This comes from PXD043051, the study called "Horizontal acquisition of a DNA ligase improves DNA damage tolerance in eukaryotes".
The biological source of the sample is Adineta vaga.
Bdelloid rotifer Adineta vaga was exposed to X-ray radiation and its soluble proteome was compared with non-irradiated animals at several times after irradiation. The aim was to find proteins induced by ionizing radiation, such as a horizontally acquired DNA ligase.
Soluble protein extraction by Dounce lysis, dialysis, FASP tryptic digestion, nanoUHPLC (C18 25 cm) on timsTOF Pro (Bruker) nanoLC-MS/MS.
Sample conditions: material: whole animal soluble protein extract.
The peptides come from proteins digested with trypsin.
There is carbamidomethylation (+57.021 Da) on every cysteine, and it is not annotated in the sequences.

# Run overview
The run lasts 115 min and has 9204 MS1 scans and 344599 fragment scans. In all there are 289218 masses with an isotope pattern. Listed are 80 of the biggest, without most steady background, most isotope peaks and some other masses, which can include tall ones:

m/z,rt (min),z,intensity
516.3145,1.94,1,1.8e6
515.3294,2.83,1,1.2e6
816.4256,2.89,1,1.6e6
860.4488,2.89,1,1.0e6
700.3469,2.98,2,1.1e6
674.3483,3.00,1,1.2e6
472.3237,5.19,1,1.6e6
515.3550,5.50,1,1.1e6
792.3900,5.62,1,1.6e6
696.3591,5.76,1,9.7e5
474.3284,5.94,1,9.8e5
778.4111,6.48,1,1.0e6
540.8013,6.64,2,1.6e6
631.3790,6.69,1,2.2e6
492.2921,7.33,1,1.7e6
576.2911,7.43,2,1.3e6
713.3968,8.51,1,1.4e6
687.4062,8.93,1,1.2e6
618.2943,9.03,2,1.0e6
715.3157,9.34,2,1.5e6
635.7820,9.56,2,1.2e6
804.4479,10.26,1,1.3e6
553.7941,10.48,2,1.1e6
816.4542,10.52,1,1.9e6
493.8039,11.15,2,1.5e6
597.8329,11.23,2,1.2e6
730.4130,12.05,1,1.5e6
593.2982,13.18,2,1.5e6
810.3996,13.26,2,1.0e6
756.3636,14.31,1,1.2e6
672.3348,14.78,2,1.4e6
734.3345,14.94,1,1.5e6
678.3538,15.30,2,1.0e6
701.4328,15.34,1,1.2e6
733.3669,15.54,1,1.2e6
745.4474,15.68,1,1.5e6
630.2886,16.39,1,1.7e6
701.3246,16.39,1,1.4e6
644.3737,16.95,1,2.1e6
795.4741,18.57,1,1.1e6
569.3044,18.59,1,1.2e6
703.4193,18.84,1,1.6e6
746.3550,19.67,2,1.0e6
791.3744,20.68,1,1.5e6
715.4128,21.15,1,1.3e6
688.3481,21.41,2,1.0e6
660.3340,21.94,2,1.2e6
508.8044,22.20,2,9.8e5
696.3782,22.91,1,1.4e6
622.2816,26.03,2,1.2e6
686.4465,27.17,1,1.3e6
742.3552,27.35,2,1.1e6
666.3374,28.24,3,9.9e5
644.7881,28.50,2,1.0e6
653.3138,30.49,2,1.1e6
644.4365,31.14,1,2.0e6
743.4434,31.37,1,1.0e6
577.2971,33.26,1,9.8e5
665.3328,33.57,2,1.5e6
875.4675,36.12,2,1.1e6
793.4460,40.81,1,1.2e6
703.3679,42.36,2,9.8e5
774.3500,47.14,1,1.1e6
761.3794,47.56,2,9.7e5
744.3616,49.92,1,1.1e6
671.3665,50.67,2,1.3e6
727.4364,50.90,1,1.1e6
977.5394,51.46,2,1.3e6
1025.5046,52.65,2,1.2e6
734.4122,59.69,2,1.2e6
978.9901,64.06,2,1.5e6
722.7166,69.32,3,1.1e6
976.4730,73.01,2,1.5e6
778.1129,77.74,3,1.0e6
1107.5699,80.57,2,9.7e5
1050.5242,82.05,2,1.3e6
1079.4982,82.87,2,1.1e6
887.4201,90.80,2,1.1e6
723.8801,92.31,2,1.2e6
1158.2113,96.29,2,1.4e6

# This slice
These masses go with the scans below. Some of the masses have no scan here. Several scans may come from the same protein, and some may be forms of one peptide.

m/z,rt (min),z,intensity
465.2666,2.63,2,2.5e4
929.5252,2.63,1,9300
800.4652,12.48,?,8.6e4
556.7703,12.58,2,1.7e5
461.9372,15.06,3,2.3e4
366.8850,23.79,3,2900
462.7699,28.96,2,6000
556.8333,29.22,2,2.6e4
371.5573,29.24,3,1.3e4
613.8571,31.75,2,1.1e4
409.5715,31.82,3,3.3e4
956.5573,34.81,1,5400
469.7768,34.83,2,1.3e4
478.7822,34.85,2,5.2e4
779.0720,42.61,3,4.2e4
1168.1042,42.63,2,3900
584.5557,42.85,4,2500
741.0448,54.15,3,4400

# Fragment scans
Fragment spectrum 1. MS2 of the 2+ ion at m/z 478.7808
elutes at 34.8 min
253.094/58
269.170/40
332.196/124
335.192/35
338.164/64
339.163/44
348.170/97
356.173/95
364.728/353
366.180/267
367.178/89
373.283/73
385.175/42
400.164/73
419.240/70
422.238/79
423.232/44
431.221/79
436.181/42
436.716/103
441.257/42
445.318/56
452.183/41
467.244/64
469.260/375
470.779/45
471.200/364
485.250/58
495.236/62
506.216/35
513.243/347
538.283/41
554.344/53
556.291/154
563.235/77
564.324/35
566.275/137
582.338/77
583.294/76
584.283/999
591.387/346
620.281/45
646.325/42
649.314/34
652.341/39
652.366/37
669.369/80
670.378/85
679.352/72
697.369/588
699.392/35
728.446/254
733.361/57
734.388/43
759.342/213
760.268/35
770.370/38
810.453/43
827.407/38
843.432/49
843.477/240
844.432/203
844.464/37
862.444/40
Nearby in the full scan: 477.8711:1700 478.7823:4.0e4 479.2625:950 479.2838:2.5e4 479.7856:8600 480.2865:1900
Peaks accounted for: 373.28 is y3, 591.39 is y5, 728.45 is y6, 364.73 is y6++, 843.48 is y7, 422.24 is y7++, 366.18 is b3, 513.24 is b4, 584.28 is b5, 697.37 is b6, 810.45 is b7, 348.17 is b3-H2O, 495.24 is b4-H2O, 566.28 is b5-H2O, 679.35 is b6-H2O, 485.25 is a4, 556.29 is a5, 669.37 is a6, 253.09 is DH internal, 332.20 is FAI internal, 356.17 is HFA internal, 400.16 is DHF internal, 469.26 is HFAI internal, 471.20 is DHFA internal
Proposed peptide: LDHFAIIK
Match probability: 0.99
Other possibilities: none close
From: Large ribosomal subunit protein uL23 N-terminal domain-containing protein (EDS130_LOCUS36385, A0A815LFB0, Adineta ricciae)

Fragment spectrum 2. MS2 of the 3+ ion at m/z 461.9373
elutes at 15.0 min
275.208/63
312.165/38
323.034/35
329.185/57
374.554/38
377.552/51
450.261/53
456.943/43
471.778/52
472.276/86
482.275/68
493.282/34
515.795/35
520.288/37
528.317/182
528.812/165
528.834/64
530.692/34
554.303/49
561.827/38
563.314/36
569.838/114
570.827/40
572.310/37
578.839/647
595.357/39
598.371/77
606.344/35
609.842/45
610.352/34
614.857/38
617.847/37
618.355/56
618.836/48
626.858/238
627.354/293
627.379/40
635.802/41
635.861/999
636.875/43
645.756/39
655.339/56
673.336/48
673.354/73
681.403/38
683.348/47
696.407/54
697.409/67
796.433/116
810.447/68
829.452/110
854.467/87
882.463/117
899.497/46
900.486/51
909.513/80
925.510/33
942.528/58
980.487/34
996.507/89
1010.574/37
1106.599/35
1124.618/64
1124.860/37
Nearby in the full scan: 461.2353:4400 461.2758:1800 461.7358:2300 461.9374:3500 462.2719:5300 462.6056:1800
Peaks accounted for: 275.21 is y2, 673.35 is y6, 829.45 is y7, 942.53 is y8, 471.78 is y8++, 528.32 is y9++, 578.84 is y10++, 635.86 is y11++, 329.19 is b3, 655.34 is y6-H2O, 925.51 is y8-NH3, 569.84 is y10-H2O++, 626.86 is y11-H2O++, 627.35 is y11-NH3++, 482.28 is b9-NH3++, 610.35 is b11-H2O++
Proposed peptide: INTLIRPDGEKK
Match probability: 0.99
Other possibilities: none close
From: a variant or close relative of Large ribosomal subunit protein uL23 N-terminal domain-containing protein (EDS130_LOCUS36385, A0A815LFB0, Adineta ricciae)

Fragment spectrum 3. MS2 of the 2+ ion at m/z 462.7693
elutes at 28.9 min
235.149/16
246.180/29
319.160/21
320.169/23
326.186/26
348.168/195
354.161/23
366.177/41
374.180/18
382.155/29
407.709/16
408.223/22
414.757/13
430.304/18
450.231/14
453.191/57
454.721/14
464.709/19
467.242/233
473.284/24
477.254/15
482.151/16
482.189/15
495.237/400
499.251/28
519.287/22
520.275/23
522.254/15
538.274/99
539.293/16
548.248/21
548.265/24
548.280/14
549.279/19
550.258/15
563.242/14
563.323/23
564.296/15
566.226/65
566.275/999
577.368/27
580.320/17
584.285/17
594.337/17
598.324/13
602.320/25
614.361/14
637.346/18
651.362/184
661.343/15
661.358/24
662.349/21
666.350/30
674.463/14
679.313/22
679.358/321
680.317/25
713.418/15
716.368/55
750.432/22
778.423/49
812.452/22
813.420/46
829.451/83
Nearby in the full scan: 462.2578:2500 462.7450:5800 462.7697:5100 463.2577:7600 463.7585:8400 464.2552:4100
Peaks accounted for: 246.18 is y2, 430.30 is y4, 577.37 is y5, 348.17 is b3, 495.24 is b4, 566.28 is b5, 679.36 is b6, 778.42 is b7, 548.27 is b5-H2O, 661.34 is b6-H2O, 320.17 is a3, 467.24 is a4, 651.36 is a6, 750.43 is a7, 382.16 is D[Dehydrated]HF internal, 453.19 is D[Dehydrated]HFA internal
Proposed peptide: LD[Dehydrated]HFAIVK
Match probability: 0.70
Other possibilities: none close
From: a variant or close relative of Large ribosomal subunit protein uL23 N-terminal domain-containing protein (EDS130_LOCUS36385, A0A815LFB0, Adineta ricciae), if the peptide is right

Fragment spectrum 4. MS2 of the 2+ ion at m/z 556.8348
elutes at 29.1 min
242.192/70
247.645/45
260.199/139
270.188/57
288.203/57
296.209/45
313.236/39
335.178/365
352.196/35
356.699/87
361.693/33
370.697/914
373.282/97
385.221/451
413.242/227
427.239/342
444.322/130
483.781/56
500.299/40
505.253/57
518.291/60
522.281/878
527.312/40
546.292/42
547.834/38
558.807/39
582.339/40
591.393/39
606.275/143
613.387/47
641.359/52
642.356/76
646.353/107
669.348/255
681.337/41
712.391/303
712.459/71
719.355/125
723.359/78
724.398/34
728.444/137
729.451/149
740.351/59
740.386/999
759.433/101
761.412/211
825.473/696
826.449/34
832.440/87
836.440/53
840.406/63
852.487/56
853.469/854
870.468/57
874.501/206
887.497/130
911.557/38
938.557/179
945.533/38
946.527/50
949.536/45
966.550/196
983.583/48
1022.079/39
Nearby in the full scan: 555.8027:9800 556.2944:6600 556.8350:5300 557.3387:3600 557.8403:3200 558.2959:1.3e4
Relative to scan 1, the neutral mass is about 156.11 Da heavier. Shared peaks include that scan's y3, y5 and y6. Moved by the same mass: that scan's b3 to 522.28 (b4 here), b4 to 669.35 (b5 here), b5 to 740.39 (b6 here), b6 to 853.47 (b7 here), b7 to 966.55 (b8 here).
Peaks accounted for: 260.20 is y2, 373.28 is y3, 444.32 is y4, 591.39 is y5, 728.44 is y6, 385.22 is b3, 522.28 is b4, 669.35 is b5, 335.18 is b5++, 740.39 is b6, 370.70 is b6++, 853.47 is b7, 427.24 is b7++, 966.55 is b8, 483.78 is b8++, 825.47 is y7-H2O, 826.45 is y7-NH3, 413.24 is y7-H2O++, 938.56 is y8-H2O, 505.25 is b4-NH3, 723.36 is b6-NH3, 361.69 is b6-H2O++, 836.44 is b7-NH3, 949.54 is b8-NH3, 712.39 is a6, 547.83 is p-H2O++
Proposed peptide: RLDHFAIIK
Match probability: 0.99
Other possibilities: none close
From: Large ribosomal subunit protein uL23 N-terminal domain-containing protein (EDS130_LOCUS36385, A0A815LFB0, Adineta ricciae)

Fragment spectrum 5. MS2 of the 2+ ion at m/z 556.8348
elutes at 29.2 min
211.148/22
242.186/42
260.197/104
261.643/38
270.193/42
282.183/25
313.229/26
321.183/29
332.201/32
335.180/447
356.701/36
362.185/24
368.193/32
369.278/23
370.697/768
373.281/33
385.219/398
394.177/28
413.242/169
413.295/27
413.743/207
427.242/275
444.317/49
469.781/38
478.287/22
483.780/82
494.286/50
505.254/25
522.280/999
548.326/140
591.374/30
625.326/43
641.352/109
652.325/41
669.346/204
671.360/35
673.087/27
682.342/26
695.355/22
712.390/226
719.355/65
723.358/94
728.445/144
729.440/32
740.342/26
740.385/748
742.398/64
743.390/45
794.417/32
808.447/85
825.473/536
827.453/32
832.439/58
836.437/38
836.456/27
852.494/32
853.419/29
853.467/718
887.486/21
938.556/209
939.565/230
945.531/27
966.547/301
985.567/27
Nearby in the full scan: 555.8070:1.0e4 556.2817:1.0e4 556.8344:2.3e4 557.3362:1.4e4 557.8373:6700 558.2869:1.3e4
Same precursor as scan 4 and at about the same time. The peaks in common include scan 4's b7, b7++, b8, b8++, y2, y3, y4 and y6.
Peaks accounted for: 260.20 is y2, 373.28 is y3, 444.32 is y4, 728.45 is y6, 270.19 is b2, 385.22 is b3, 522.28 is b4, 261.64 is b4++, 669.35 is b5, 335.18 is b5++, 740.39 is b6, 370.70 is b6++, 853.47 is b7, 427.24 is b7++, 966.55 is b8, 483.78 is b8++, 242.19 is y2-H2O, 825.47 is y7-H2O, 938.56 is y8-H2O, 469.78 is y8-H2O++, 368.19 is b3-NH3, 505.25 is b4-NH3, 652.33 is b5-NH3, 723.36 is b6-NH3, 362.19 is b6-NH3++, 836.44 is b7-NH3, 494.29 is a4, 641.35 is a5, 712.39 is a6, 548.33 is p-NH3++, 939.57 is y8-H2O isotope
Proposed peptide: RLDHFAIIK
Match probability: 0.99
Other possibilities: none close
From: Large ribosomal subunit protein uL23 N-terminal domain-containing protein (EDS130_LOCUS36385, A0A815LFB0, Adineta ricciae)

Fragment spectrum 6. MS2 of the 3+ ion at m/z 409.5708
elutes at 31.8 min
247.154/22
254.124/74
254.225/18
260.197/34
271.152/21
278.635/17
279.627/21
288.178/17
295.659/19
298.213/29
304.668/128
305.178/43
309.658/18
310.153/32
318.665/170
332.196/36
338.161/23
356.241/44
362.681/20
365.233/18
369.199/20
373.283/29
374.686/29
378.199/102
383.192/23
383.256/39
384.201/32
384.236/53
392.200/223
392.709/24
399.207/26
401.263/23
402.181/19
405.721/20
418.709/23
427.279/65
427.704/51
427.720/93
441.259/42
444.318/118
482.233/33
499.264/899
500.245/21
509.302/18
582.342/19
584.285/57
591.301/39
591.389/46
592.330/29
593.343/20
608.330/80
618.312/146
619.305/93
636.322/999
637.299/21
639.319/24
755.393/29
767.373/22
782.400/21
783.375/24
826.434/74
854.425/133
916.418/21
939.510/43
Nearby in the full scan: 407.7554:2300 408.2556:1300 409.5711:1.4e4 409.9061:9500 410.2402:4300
Relative to scan 4, the neutral mass is about 114.04 Da heavier. Recurring here: that scan's y2, y3, y4 and y5. Shifted by that mass, divided by the ion's charge: that scan's b3 to 499.26 (b4 here), b4 to 636.32 (b5 here), b5++ to 392.20 (b6++ here), b6 to 854.43 (b7 here), b6++ to 427.72 (b7++ here).
Peaks accounted for: 260.20 is y2, 373.28 is y3, 444.32 is y4, 591.39 is y5, 271.15 is b2, 384.24 is b3, 499.26 is b4, 636.32 is b5, 318.67 is b5++, 392.20 is b6++, 854.43 is b7, 427.72 is b7++, 254.12 is b2-NH3, 482.23 is b4-NH3, 618.31 is b5-H2O, 309.66 is b5-H2O++, 310.15 is b5-NH3++, 383.19 is b6-H2O++, 418.71 is b7-H2O++, 356.24 is a3, 608.33 is a5, 826.43 is a7, 298.21 is AII internal, 332.20 is FAI internal
Proposed peptide: NRLDHFAIIK
Match probability: 0.99
Other possibilities: none close
From: Large ribosomal subunit protein uL23 N-terminal domain-containing protein (EDS130_LOCUS36385, A0A815LFB0, Adineta ricciae)

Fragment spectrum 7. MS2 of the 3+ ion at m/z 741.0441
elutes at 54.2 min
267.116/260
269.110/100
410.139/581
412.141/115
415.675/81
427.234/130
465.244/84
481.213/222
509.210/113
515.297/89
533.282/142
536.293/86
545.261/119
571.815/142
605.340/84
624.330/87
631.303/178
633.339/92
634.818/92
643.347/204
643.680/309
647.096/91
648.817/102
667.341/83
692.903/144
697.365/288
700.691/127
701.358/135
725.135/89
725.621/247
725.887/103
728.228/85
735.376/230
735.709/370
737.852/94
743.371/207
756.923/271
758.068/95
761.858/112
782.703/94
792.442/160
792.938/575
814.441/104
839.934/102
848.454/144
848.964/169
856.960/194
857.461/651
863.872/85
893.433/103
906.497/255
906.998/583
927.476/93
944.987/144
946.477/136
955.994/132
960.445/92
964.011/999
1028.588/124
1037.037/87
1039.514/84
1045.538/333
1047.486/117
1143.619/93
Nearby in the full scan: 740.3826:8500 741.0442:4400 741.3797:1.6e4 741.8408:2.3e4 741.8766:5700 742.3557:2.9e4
Peaks accounted for: 545.26 is y5, 701.36 is y6, 814.44 is y7, 1028.59 is y9, 571.82 is y10++, 756.92 is y13++, 792.44 is y14++, 856.96 is y15++, 906.50 is y16++, 964.01 is y17++, 1045.54 is y18++, 697.37 is y18+++, 410.14 is b3, 509.21 is b4, 944.99 is b16++, 848.45 is y15-NH3++, 1037.04 is y18-NH3++, 267.12 is a2, 481.21 is a4, 735.38 is p-NH3+++, 735.71 is p-NH3+++ isotope
Proposed peptide: MYDVEAEKINTLIRPDGEK
Match probability: 0.99
Other possibilities: none close
From: a variant or close relative of Large ribosomal subunit protein uL23 N-terminal domain-containing protein (EDS130_LOCUS36385, A0A815LFB0, Adineta ricciae)

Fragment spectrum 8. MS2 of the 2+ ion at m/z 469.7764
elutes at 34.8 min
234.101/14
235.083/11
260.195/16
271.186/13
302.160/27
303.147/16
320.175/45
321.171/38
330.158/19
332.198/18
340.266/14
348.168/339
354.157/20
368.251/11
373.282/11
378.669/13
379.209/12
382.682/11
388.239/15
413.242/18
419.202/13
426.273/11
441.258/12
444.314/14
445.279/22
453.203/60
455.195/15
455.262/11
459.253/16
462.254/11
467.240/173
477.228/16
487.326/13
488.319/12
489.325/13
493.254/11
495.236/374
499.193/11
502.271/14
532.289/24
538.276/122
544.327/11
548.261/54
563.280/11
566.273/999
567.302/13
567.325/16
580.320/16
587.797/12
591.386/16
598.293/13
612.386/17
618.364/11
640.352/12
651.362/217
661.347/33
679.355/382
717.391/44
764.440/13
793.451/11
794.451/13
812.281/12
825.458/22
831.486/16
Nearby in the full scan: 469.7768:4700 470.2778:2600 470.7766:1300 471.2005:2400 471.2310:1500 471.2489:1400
Compared with scan 1, the neutral mass is about 18.01 Da lighter. Recurring here: scan 1's y3 and y5. Moved by the same mass: scan 1's b3 to 348.17, b4 to 495.24, b5 to 566.27, b6 to 679.36, y7 to 825.46.
Peaks accounted for: 260.20 is y2, 373.28 is y3, 444.31 is y4, 591.39 is y5, 825.46 is y7, 413.24 is y7++, 348.17 is b3, 495.24 is b4, 566.27 is b5, 679.36 is b6, 330.16 is b3-H2O, 477.23 is b4-H2O, 548.26 is b5-H2O, 661.35 is b6-H2O, 320.18 is a3, 467.24 is a4, 538.28 is a5, 651.36 is a6, 235.08 is D[Dehydrated]H internal, 332.20 is FAI internal, 445.28 is FAII internal
Proposed peptide: LD[Dehydrated]HFAIIK
Match probability: 0.85
Other possibilities: none close
From: Large ribosomal subunit protein uL23 N-terminal domain-containing protein (EDS130_LOCUS36385, A0A815LFB0, Adineta ricciae)

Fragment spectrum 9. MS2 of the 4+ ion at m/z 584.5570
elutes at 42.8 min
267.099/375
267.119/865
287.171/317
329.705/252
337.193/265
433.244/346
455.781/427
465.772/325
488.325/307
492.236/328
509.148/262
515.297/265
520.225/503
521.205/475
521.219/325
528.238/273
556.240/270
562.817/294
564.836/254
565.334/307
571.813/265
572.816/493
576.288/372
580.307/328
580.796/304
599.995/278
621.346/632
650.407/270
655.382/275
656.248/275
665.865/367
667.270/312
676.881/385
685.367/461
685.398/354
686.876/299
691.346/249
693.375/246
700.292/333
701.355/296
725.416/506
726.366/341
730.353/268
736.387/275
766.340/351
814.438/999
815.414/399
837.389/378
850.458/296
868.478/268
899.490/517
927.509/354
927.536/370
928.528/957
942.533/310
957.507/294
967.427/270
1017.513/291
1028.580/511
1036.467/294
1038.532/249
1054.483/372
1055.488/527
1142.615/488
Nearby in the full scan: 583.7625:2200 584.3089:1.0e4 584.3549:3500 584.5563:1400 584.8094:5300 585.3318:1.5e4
Peaks accounted for: 701.36 is y6, 814.44 is y7, 927.54 is y8, 1028.58 is y9, 1142.62 is y10, 571.81 is y10++, 621.35 is y11++, 685.40 is y12++, 899.49 is y16++, 600.00 is y16+++, 1038.53 is y18++, 766.34 is b6, 837.39 is b7, 528.24 is y5-NH3, 562.82 is y10-H2O++, 676.88 is y12-NH3++, 520.23 is b4-H2O, 521.21 is b4-NH3, 580.31 is p-NH3++++
Proposed peptide: KMYDVEAEKVNTLIRPDGEK
Match probability: 0.99
Other possibilities: none close
From: Large ribosomal subunit protein uL23 N-terminal domain-containing protein (EDS130_LOCUS36385, A0A815LFB0, Adineta ricciae)

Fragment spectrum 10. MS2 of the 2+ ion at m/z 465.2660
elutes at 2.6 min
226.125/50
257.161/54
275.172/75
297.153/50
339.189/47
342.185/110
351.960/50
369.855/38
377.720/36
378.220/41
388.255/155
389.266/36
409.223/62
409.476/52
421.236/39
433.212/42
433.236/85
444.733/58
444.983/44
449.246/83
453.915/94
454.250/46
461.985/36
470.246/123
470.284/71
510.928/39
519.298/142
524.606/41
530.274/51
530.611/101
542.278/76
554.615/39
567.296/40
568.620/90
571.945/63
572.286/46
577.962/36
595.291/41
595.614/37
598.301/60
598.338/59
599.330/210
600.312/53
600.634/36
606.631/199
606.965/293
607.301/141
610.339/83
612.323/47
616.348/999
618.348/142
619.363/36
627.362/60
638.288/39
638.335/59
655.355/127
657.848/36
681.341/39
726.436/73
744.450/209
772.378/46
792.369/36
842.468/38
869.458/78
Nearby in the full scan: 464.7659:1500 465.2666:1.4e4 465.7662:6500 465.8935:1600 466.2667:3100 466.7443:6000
Peaks accounted for: 275.17 is y2, 388.26 is y3, 519.30 is y4, 616.35 is y5, 744.45 is y6, 542.28 is b5, 655.36 is b6, 257.16 is y2-H2O, 599.33 is y5-NH3, 421.24 is y7-NH3++, 297.15 is b3-NH3, 638.34 is b6-NH3, 627.36 is a6, 342.19 is PMI internal, 470.28 is KPMI internal
Proposed peptide: ANKPMIKQ
Match probability: 0.99
Other possibilities: none close
From: a variant or close relative of Large ribosomal subunit protein uL23 N-terminal domain-containing protein (EDS130_LOCUS36385, A0A815LFB0, Adineta ricciae)

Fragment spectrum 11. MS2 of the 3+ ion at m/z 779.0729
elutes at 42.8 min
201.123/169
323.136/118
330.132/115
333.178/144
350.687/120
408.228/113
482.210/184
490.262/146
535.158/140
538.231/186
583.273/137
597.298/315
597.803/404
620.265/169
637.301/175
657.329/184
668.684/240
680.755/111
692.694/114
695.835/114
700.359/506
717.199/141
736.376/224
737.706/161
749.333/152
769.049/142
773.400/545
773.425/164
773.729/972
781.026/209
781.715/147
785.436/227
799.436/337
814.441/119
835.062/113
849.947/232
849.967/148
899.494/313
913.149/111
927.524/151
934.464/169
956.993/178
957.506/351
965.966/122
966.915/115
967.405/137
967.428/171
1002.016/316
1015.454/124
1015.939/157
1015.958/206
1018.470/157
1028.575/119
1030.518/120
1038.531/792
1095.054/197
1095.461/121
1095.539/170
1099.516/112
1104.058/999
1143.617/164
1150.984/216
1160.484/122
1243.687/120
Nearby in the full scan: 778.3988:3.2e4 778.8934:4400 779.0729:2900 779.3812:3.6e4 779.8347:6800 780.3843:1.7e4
Same neutral mass as scan 9, in a different charge state and at about the same time. The peaks in common include scan 9's y7, y8, y9, y16++ and y18++.
Peaks accounted for: 333.18 is y3, 814.44 is y7, 927.52 is y8, 1028.58 is y9, 785.44 is y14++, 849.95 is y15++, 899.49 is y16++, 956.99 is y17++, 1038.53 is y18++, 692.69 is y18+++, 1104.06 is y19++, 736.38 is y19+++, 538.23 is b4, 637.30 is b5, 597.30 is b10++, 1002.02 is b17++, 1030.52 is b18++, 1095.05 is b19++, 1095.54 is y19-NH3++, 620.27 is b5-NH3, 695.84 is b12-H2O++, 773.40 is p-NH3+++, 330.13 is EAE internal, 597.80 is b10++ isotope, 773.73 is p-NH3+++ isotope
Proposed peptide: KMYDVEAEKVNTLIRPDGEK
Match probability: 0.95
Other possibilities: none close
From: Large ribosomal subunit protein uL23 N-terminal domain-containing protein (EDS130_LOCUS36385, A0A815LFB0, Adineta ricciae)

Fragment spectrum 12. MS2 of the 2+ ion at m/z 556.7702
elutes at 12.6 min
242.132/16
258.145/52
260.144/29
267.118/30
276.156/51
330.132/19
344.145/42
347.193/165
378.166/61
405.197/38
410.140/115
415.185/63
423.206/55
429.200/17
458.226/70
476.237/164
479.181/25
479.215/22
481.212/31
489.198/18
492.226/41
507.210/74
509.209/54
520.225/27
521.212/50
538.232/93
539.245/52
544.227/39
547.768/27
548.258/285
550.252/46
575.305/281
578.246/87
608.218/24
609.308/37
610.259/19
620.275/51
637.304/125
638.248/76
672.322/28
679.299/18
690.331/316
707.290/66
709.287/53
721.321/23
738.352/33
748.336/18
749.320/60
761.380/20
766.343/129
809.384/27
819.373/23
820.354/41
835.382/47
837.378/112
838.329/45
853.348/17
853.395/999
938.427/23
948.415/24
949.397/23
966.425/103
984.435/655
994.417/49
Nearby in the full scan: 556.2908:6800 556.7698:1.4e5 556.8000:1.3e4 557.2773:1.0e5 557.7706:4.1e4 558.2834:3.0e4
Peaks accounted for: 276.16 is y2, 347.19 is y3, 476.24 is y4, 575.31 is y5, 690.33 is y6, 853.40 is y7, 984.44 is y8, 260.14 is b2, 423.21 is b3, 538.23 is b4, 637.30 is b5, 766.34 is b6, 837.38 is b7, 966.43 is b8, 258.15 is y2-H2O, 458.23 is y4-H2O, 672.32 is y6-H2O, 835.38 is y7-H2O, 242.13 is b2-H2O, 405.20 is b3-H2O, 520.23 is b4-H2O, 521.21 is b4-NH3, 620.28 is b5-NH3, 748.34 is b6-H2O, 749.32 is b6-NH3, 819.37 is b7-H2O, 820.35 is b7-NH3, 948.42 is b8-H2O, 949.40 is b8-NH3, 609.31 is a5, 738.35 is a6, 809.38 is a7, 938.43 is a8, 547.77 is p-H2O++, 548.26 is p-NH3++, 330.13 is EAE internal, 344.15 is DVE internal, 378.17 is YDV internal, 410.14 is MYD internal, 415.19 is DVEA internal, 429.20 is VEAE internal, 507.21 is YDVE internal, 509.21 is MYDV internal
Proposed peptide: KMYDVEAEK
Match probability: 0.99
Other possibilities: none close
From: Large ribosomal subunit protein uL23 N-terminal domain-containing protein (EDS130_LOCUS36385, A0A815LFB0, Adineta ricciae)

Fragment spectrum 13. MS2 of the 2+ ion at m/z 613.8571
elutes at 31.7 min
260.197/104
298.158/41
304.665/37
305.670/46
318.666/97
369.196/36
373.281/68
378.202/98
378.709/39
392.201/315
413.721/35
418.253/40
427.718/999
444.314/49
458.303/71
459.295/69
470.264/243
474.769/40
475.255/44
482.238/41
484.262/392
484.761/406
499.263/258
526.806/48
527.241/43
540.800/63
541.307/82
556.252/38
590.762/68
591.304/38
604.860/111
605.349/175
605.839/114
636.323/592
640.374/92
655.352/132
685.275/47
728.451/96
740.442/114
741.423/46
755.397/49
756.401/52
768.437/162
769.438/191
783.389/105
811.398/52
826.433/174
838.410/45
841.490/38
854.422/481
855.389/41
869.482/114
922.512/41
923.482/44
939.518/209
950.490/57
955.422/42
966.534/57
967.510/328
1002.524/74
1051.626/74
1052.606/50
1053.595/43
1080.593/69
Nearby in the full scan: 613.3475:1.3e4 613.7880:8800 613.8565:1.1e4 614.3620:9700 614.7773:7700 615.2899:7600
Same neutral mass as scan 6, in a different charge state and at about the same time. The peaks in common include scan 6's b5, b5++, b6++, b7, b7++, y2, y3 and y4.
Peaks accounted for: 260.20 is y2, 373.28 is y3, 444.31 is y4, 728.45 is y6, 499.26 is b4, 636.32 is b5, 318.67 is b5++, 783.39 is b6, 392.20 is b6++, 854.42 is b7, 427.72 is b7++, 967.51 is b8, 484.26 is b8++, 1080.59 is b9, 540.80 is b9++, 413.72 is y7-NH3++, 939.52 is y8-NH3, 470.26 is y8-NH3++, 482.24 is b4-NH3, 950.49 is b8-NH3, 475.26 is b8-H2O++, 755.40 is a6, 826.43 is a7, 1052.61 is a9, 605.35 is p-NH3++, 484.76 is b8++ isotope, 541.31 is b9++ isotope
Proposed peptide: NRLDHFAIIK
Match probability: 0.98
Other possibilities: none close
From: Large ribosomal subunit protein uL23 N-terminal domain-containing protein (EDS130_LOCUS36385, A0A815LFB0, Adineta ricciae)

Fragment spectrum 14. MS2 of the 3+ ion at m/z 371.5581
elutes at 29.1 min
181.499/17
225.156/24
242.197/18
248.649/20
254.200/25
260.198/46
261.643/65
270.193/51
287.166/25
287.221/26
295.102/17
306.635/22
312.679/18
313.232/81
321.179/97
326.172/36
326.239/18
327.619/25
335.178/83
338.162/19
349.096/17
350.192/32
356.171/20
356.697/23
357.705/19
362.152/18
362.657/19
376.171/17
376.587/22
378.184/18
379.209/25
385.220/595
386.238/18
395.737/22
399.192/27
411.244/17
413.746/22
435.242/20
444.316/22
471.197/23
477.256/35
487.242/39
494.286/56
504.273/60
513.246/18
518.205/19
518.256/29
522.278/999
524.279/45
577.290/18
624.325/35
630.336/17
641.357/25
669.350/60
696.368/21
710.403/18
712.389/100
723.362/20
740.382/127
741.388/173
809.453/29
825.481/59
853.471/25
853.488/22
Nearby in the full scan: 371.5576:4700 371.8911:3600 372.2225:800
Same neutral mass as scan 4, at another charge and at about the same time. The peaks in common include that scan's b3, b4, b5, b5++, b6, b7, y2 and y4.
Peaks accounted for: 260.20 is y2, 444.32 is y4, 270.19 is b2, 385.22 is b3, 522.28 is b4, 261.64 is b4++, 669.35 is b5, 335.18 is b5++, 740.38 is b6, 853.47 is b7, 504.27 is b4-H2O, 326.17 is b5-H2O++, 723.36 is b6-NH3, 242.20 is a2, 494.29 is a4, 641.36 is a5, 712.39 is a6, 825.48 is a7, 356.17 is HFA internal, 471.20 is DHFA internal, 513.25 is LDHF internal
Proposed peptide: RLDHFAIIK
Match probability: 0.98
Other possibilities: none close
From: Large ribosomal subunit protein uL23 N-terminal domain-containing protein (EDS130_LOCUS36385, A0A815LFB0, Adineta ricciae)

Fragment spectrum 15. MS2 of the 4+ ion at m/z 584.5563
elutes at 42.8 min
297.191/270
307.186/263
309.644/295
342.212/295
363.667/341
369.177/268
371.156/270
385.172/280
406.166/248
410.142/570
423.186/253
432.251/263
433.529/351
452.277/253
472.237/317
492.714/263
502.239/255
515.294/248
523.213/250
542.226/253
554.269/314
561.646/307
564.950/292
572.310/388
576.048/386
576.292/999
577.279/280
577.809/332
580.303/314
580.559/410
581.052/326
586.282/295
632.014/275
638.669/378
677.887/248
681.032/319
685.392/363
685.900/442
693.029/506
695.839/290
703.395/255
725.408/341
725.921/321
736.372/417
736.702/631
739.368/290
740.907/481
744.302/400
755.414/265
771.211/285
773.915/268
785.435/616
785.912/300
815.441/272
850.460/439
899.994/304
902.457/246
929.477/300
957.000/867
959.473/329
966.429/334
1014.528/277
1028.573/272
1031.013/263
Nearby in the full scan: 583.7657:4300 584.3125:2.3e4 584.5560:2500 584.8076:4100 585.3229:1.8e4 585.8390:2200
Peaks accounted for: 576.29 is y5, 685.39 is y12++, 681.03 is y18+++, 410.14 is b3, 966.43 is b8, 1031.01 is b18++, 580.30 is p-NH3++++, 580.56 is p-NH3++++ isotope
Proposed peptide: MYDVEAEKVNTLIRPDGEKK
Match probability: 0.35
Other possibilities: KMYDVEAEKVNTLIRPDGEK [0.25]
Different peptides fit this precursor.
From: Large ribosomal subunit protein uL23 N-terminal domain-containing protein (EDS130_LOCUS36385, A0A815LFB0, Adineta ricciae), if the peptide is right

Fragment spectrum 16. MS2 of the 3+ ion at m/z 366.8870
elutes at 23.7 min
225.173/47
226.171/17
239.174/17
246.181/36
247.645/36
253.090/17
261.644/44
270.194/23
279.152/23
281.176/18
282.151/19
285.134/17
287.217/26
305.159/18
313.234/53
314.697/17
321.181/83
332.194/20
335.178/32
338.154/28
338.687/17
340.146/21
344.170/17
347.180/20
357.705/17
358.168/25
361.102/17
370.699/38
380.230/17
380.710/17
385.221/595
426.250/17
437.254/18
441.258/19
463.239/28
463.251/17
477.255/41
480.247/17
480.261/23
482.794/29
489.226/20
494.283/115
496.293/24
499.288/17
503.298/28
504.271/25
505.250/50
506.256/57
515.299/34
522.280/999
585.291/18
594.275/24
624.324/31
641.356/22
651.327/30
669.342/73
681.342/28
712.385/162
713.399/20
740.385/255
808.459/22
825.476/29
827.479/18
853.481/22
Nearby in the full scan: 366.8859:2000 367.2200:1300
Peaks accounted for: 246.18 is y2, 270.19 is b2, 385.22 is b3, 522.28 is b4, 261.64 is b4++, 669.34 is b5, 335.18 is b5++, 740.39 is b6, 370.70 is b6++, 853.48 is b7, 504.27 is b4-H2O, 505.25 is b4-NH3, 494.28 is a4, 641.36 is a5, 825.48 is a7, 285.13 is HF internal
Proposed peptide: RLDHFAIVK
Match probability: 0.95
Other possibilities: none close
From: a variant or close relative of Large ribosomal subunit protein uL23 N-terminal domain-containing protein (EDS130_LOCUS36385, A0A815LFB0, Adineta ricciae)

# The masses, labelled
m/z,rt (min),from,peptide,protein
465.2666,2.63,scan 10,ANKPMIKQ,a variant or close relative of Large ribosomal subunit protein uL23 N-terminal domain-containing protein (A0A815LFB0)
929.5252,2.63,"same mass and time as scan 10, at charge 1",ANKPMIKQ,a variant or close relative of Large ribosomal subunit protein uL23 N-terminal domain-containing protein (A0A815LFB0)
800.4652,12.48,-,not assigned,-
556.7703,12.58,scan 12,KMYDVEAEK,Large ribosomal subunit protein uL23 N-terminal domain-containing protein (A0A815LFB0)
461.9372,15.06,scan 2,INTLIRPDGEKK,a variant or close relative of Large ribosomal subunit protein uL23 N-terminal domain-containing protein (A0A815LFB0)
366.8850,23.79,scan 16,RLDHFAIVK,a variant or close relative of Large ribosomal subunit protein uL23 N-terminal domain-containing protein (A0A815LFB0)
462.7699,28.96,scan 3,LD[Dehydrated]HFAIVK (uncertain),"a variant or close relative of Large ribosomal subunit protein uL23 N-terminal domain-containing protein (A0A815LFB0), if the peptide is right"
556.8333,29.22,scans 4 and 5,RLDHFAIIK,Large ribosomal subunit protein uL23 N-terminal domain-containing protein (A0A815LFB0)
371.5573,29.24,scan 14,RLDHFAIIK,Large ribosomal subunit protein uL23 N-terminal domain-containing protein (A0A815LFB0)
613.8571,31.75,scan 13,NRLDHFAIIK,Large ribosomal subunit protein uL23 N-terminal domain-containing protein (A0A815LFB0)
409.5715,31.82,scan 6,NRLDHFAIIK,Large ribosomal subunit protein uL23 N-terminal domain-containing protein (A0A815LFB0)
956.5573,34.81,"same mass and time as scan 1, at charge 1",LDHFAIIK,Large ribosomal subunit protein uL23 N-terminal domain-containing protein (A0A815LFB0)
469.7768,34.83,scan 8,LD[Dehydrated]HFAIIK,Large ribosomal subunit protein uL23 N-terminal domain-containing protein (A0A815LFB0)
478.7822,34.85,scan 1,LDHFAIIK,Large ribosomal subunit protein uL23 N-terminal domain-containing protein (A0A815LFB0)
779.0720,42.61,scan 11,KMYDVEAEKVNTLIRPDGEK,Large ribosomal subunit protein uL23 N-terminal domain-containing protein (A0A815LFB0)
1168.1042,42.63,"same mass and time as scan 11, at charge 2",KMYDVEAEKVNTLIRPDGEK,Large ribosomal subunit protein uL23 N-terminal domain-containing protein (A0A815LFB0)
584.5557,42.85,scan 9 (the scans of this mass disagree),KMYDVEAEKVNTLIRPDGEK,Large ribosomal subunit protein uL23 N-terminal domain-containing protein (A0A815LFB0)
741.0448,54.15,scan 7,MYDVEAEKINTLIRPDGEK,a variant or close relative of Large ribosomal subunit protein uL23 N-terminal domain-containing protein (A0A815LFB0)

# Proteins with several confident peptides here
- Scans 1, 2, 4, 5, 6, 7, 8, 9, 10, 11, 12, 13, 14 and 16: 9 peptides of Large ribosomal subunit protein uL23 N-terminal domain-containing protein (EDS130_LOCUS36385, A0A815LFB0, Adineta ricciae) or of its close relatives. Scans 3 and 15 may belong here too.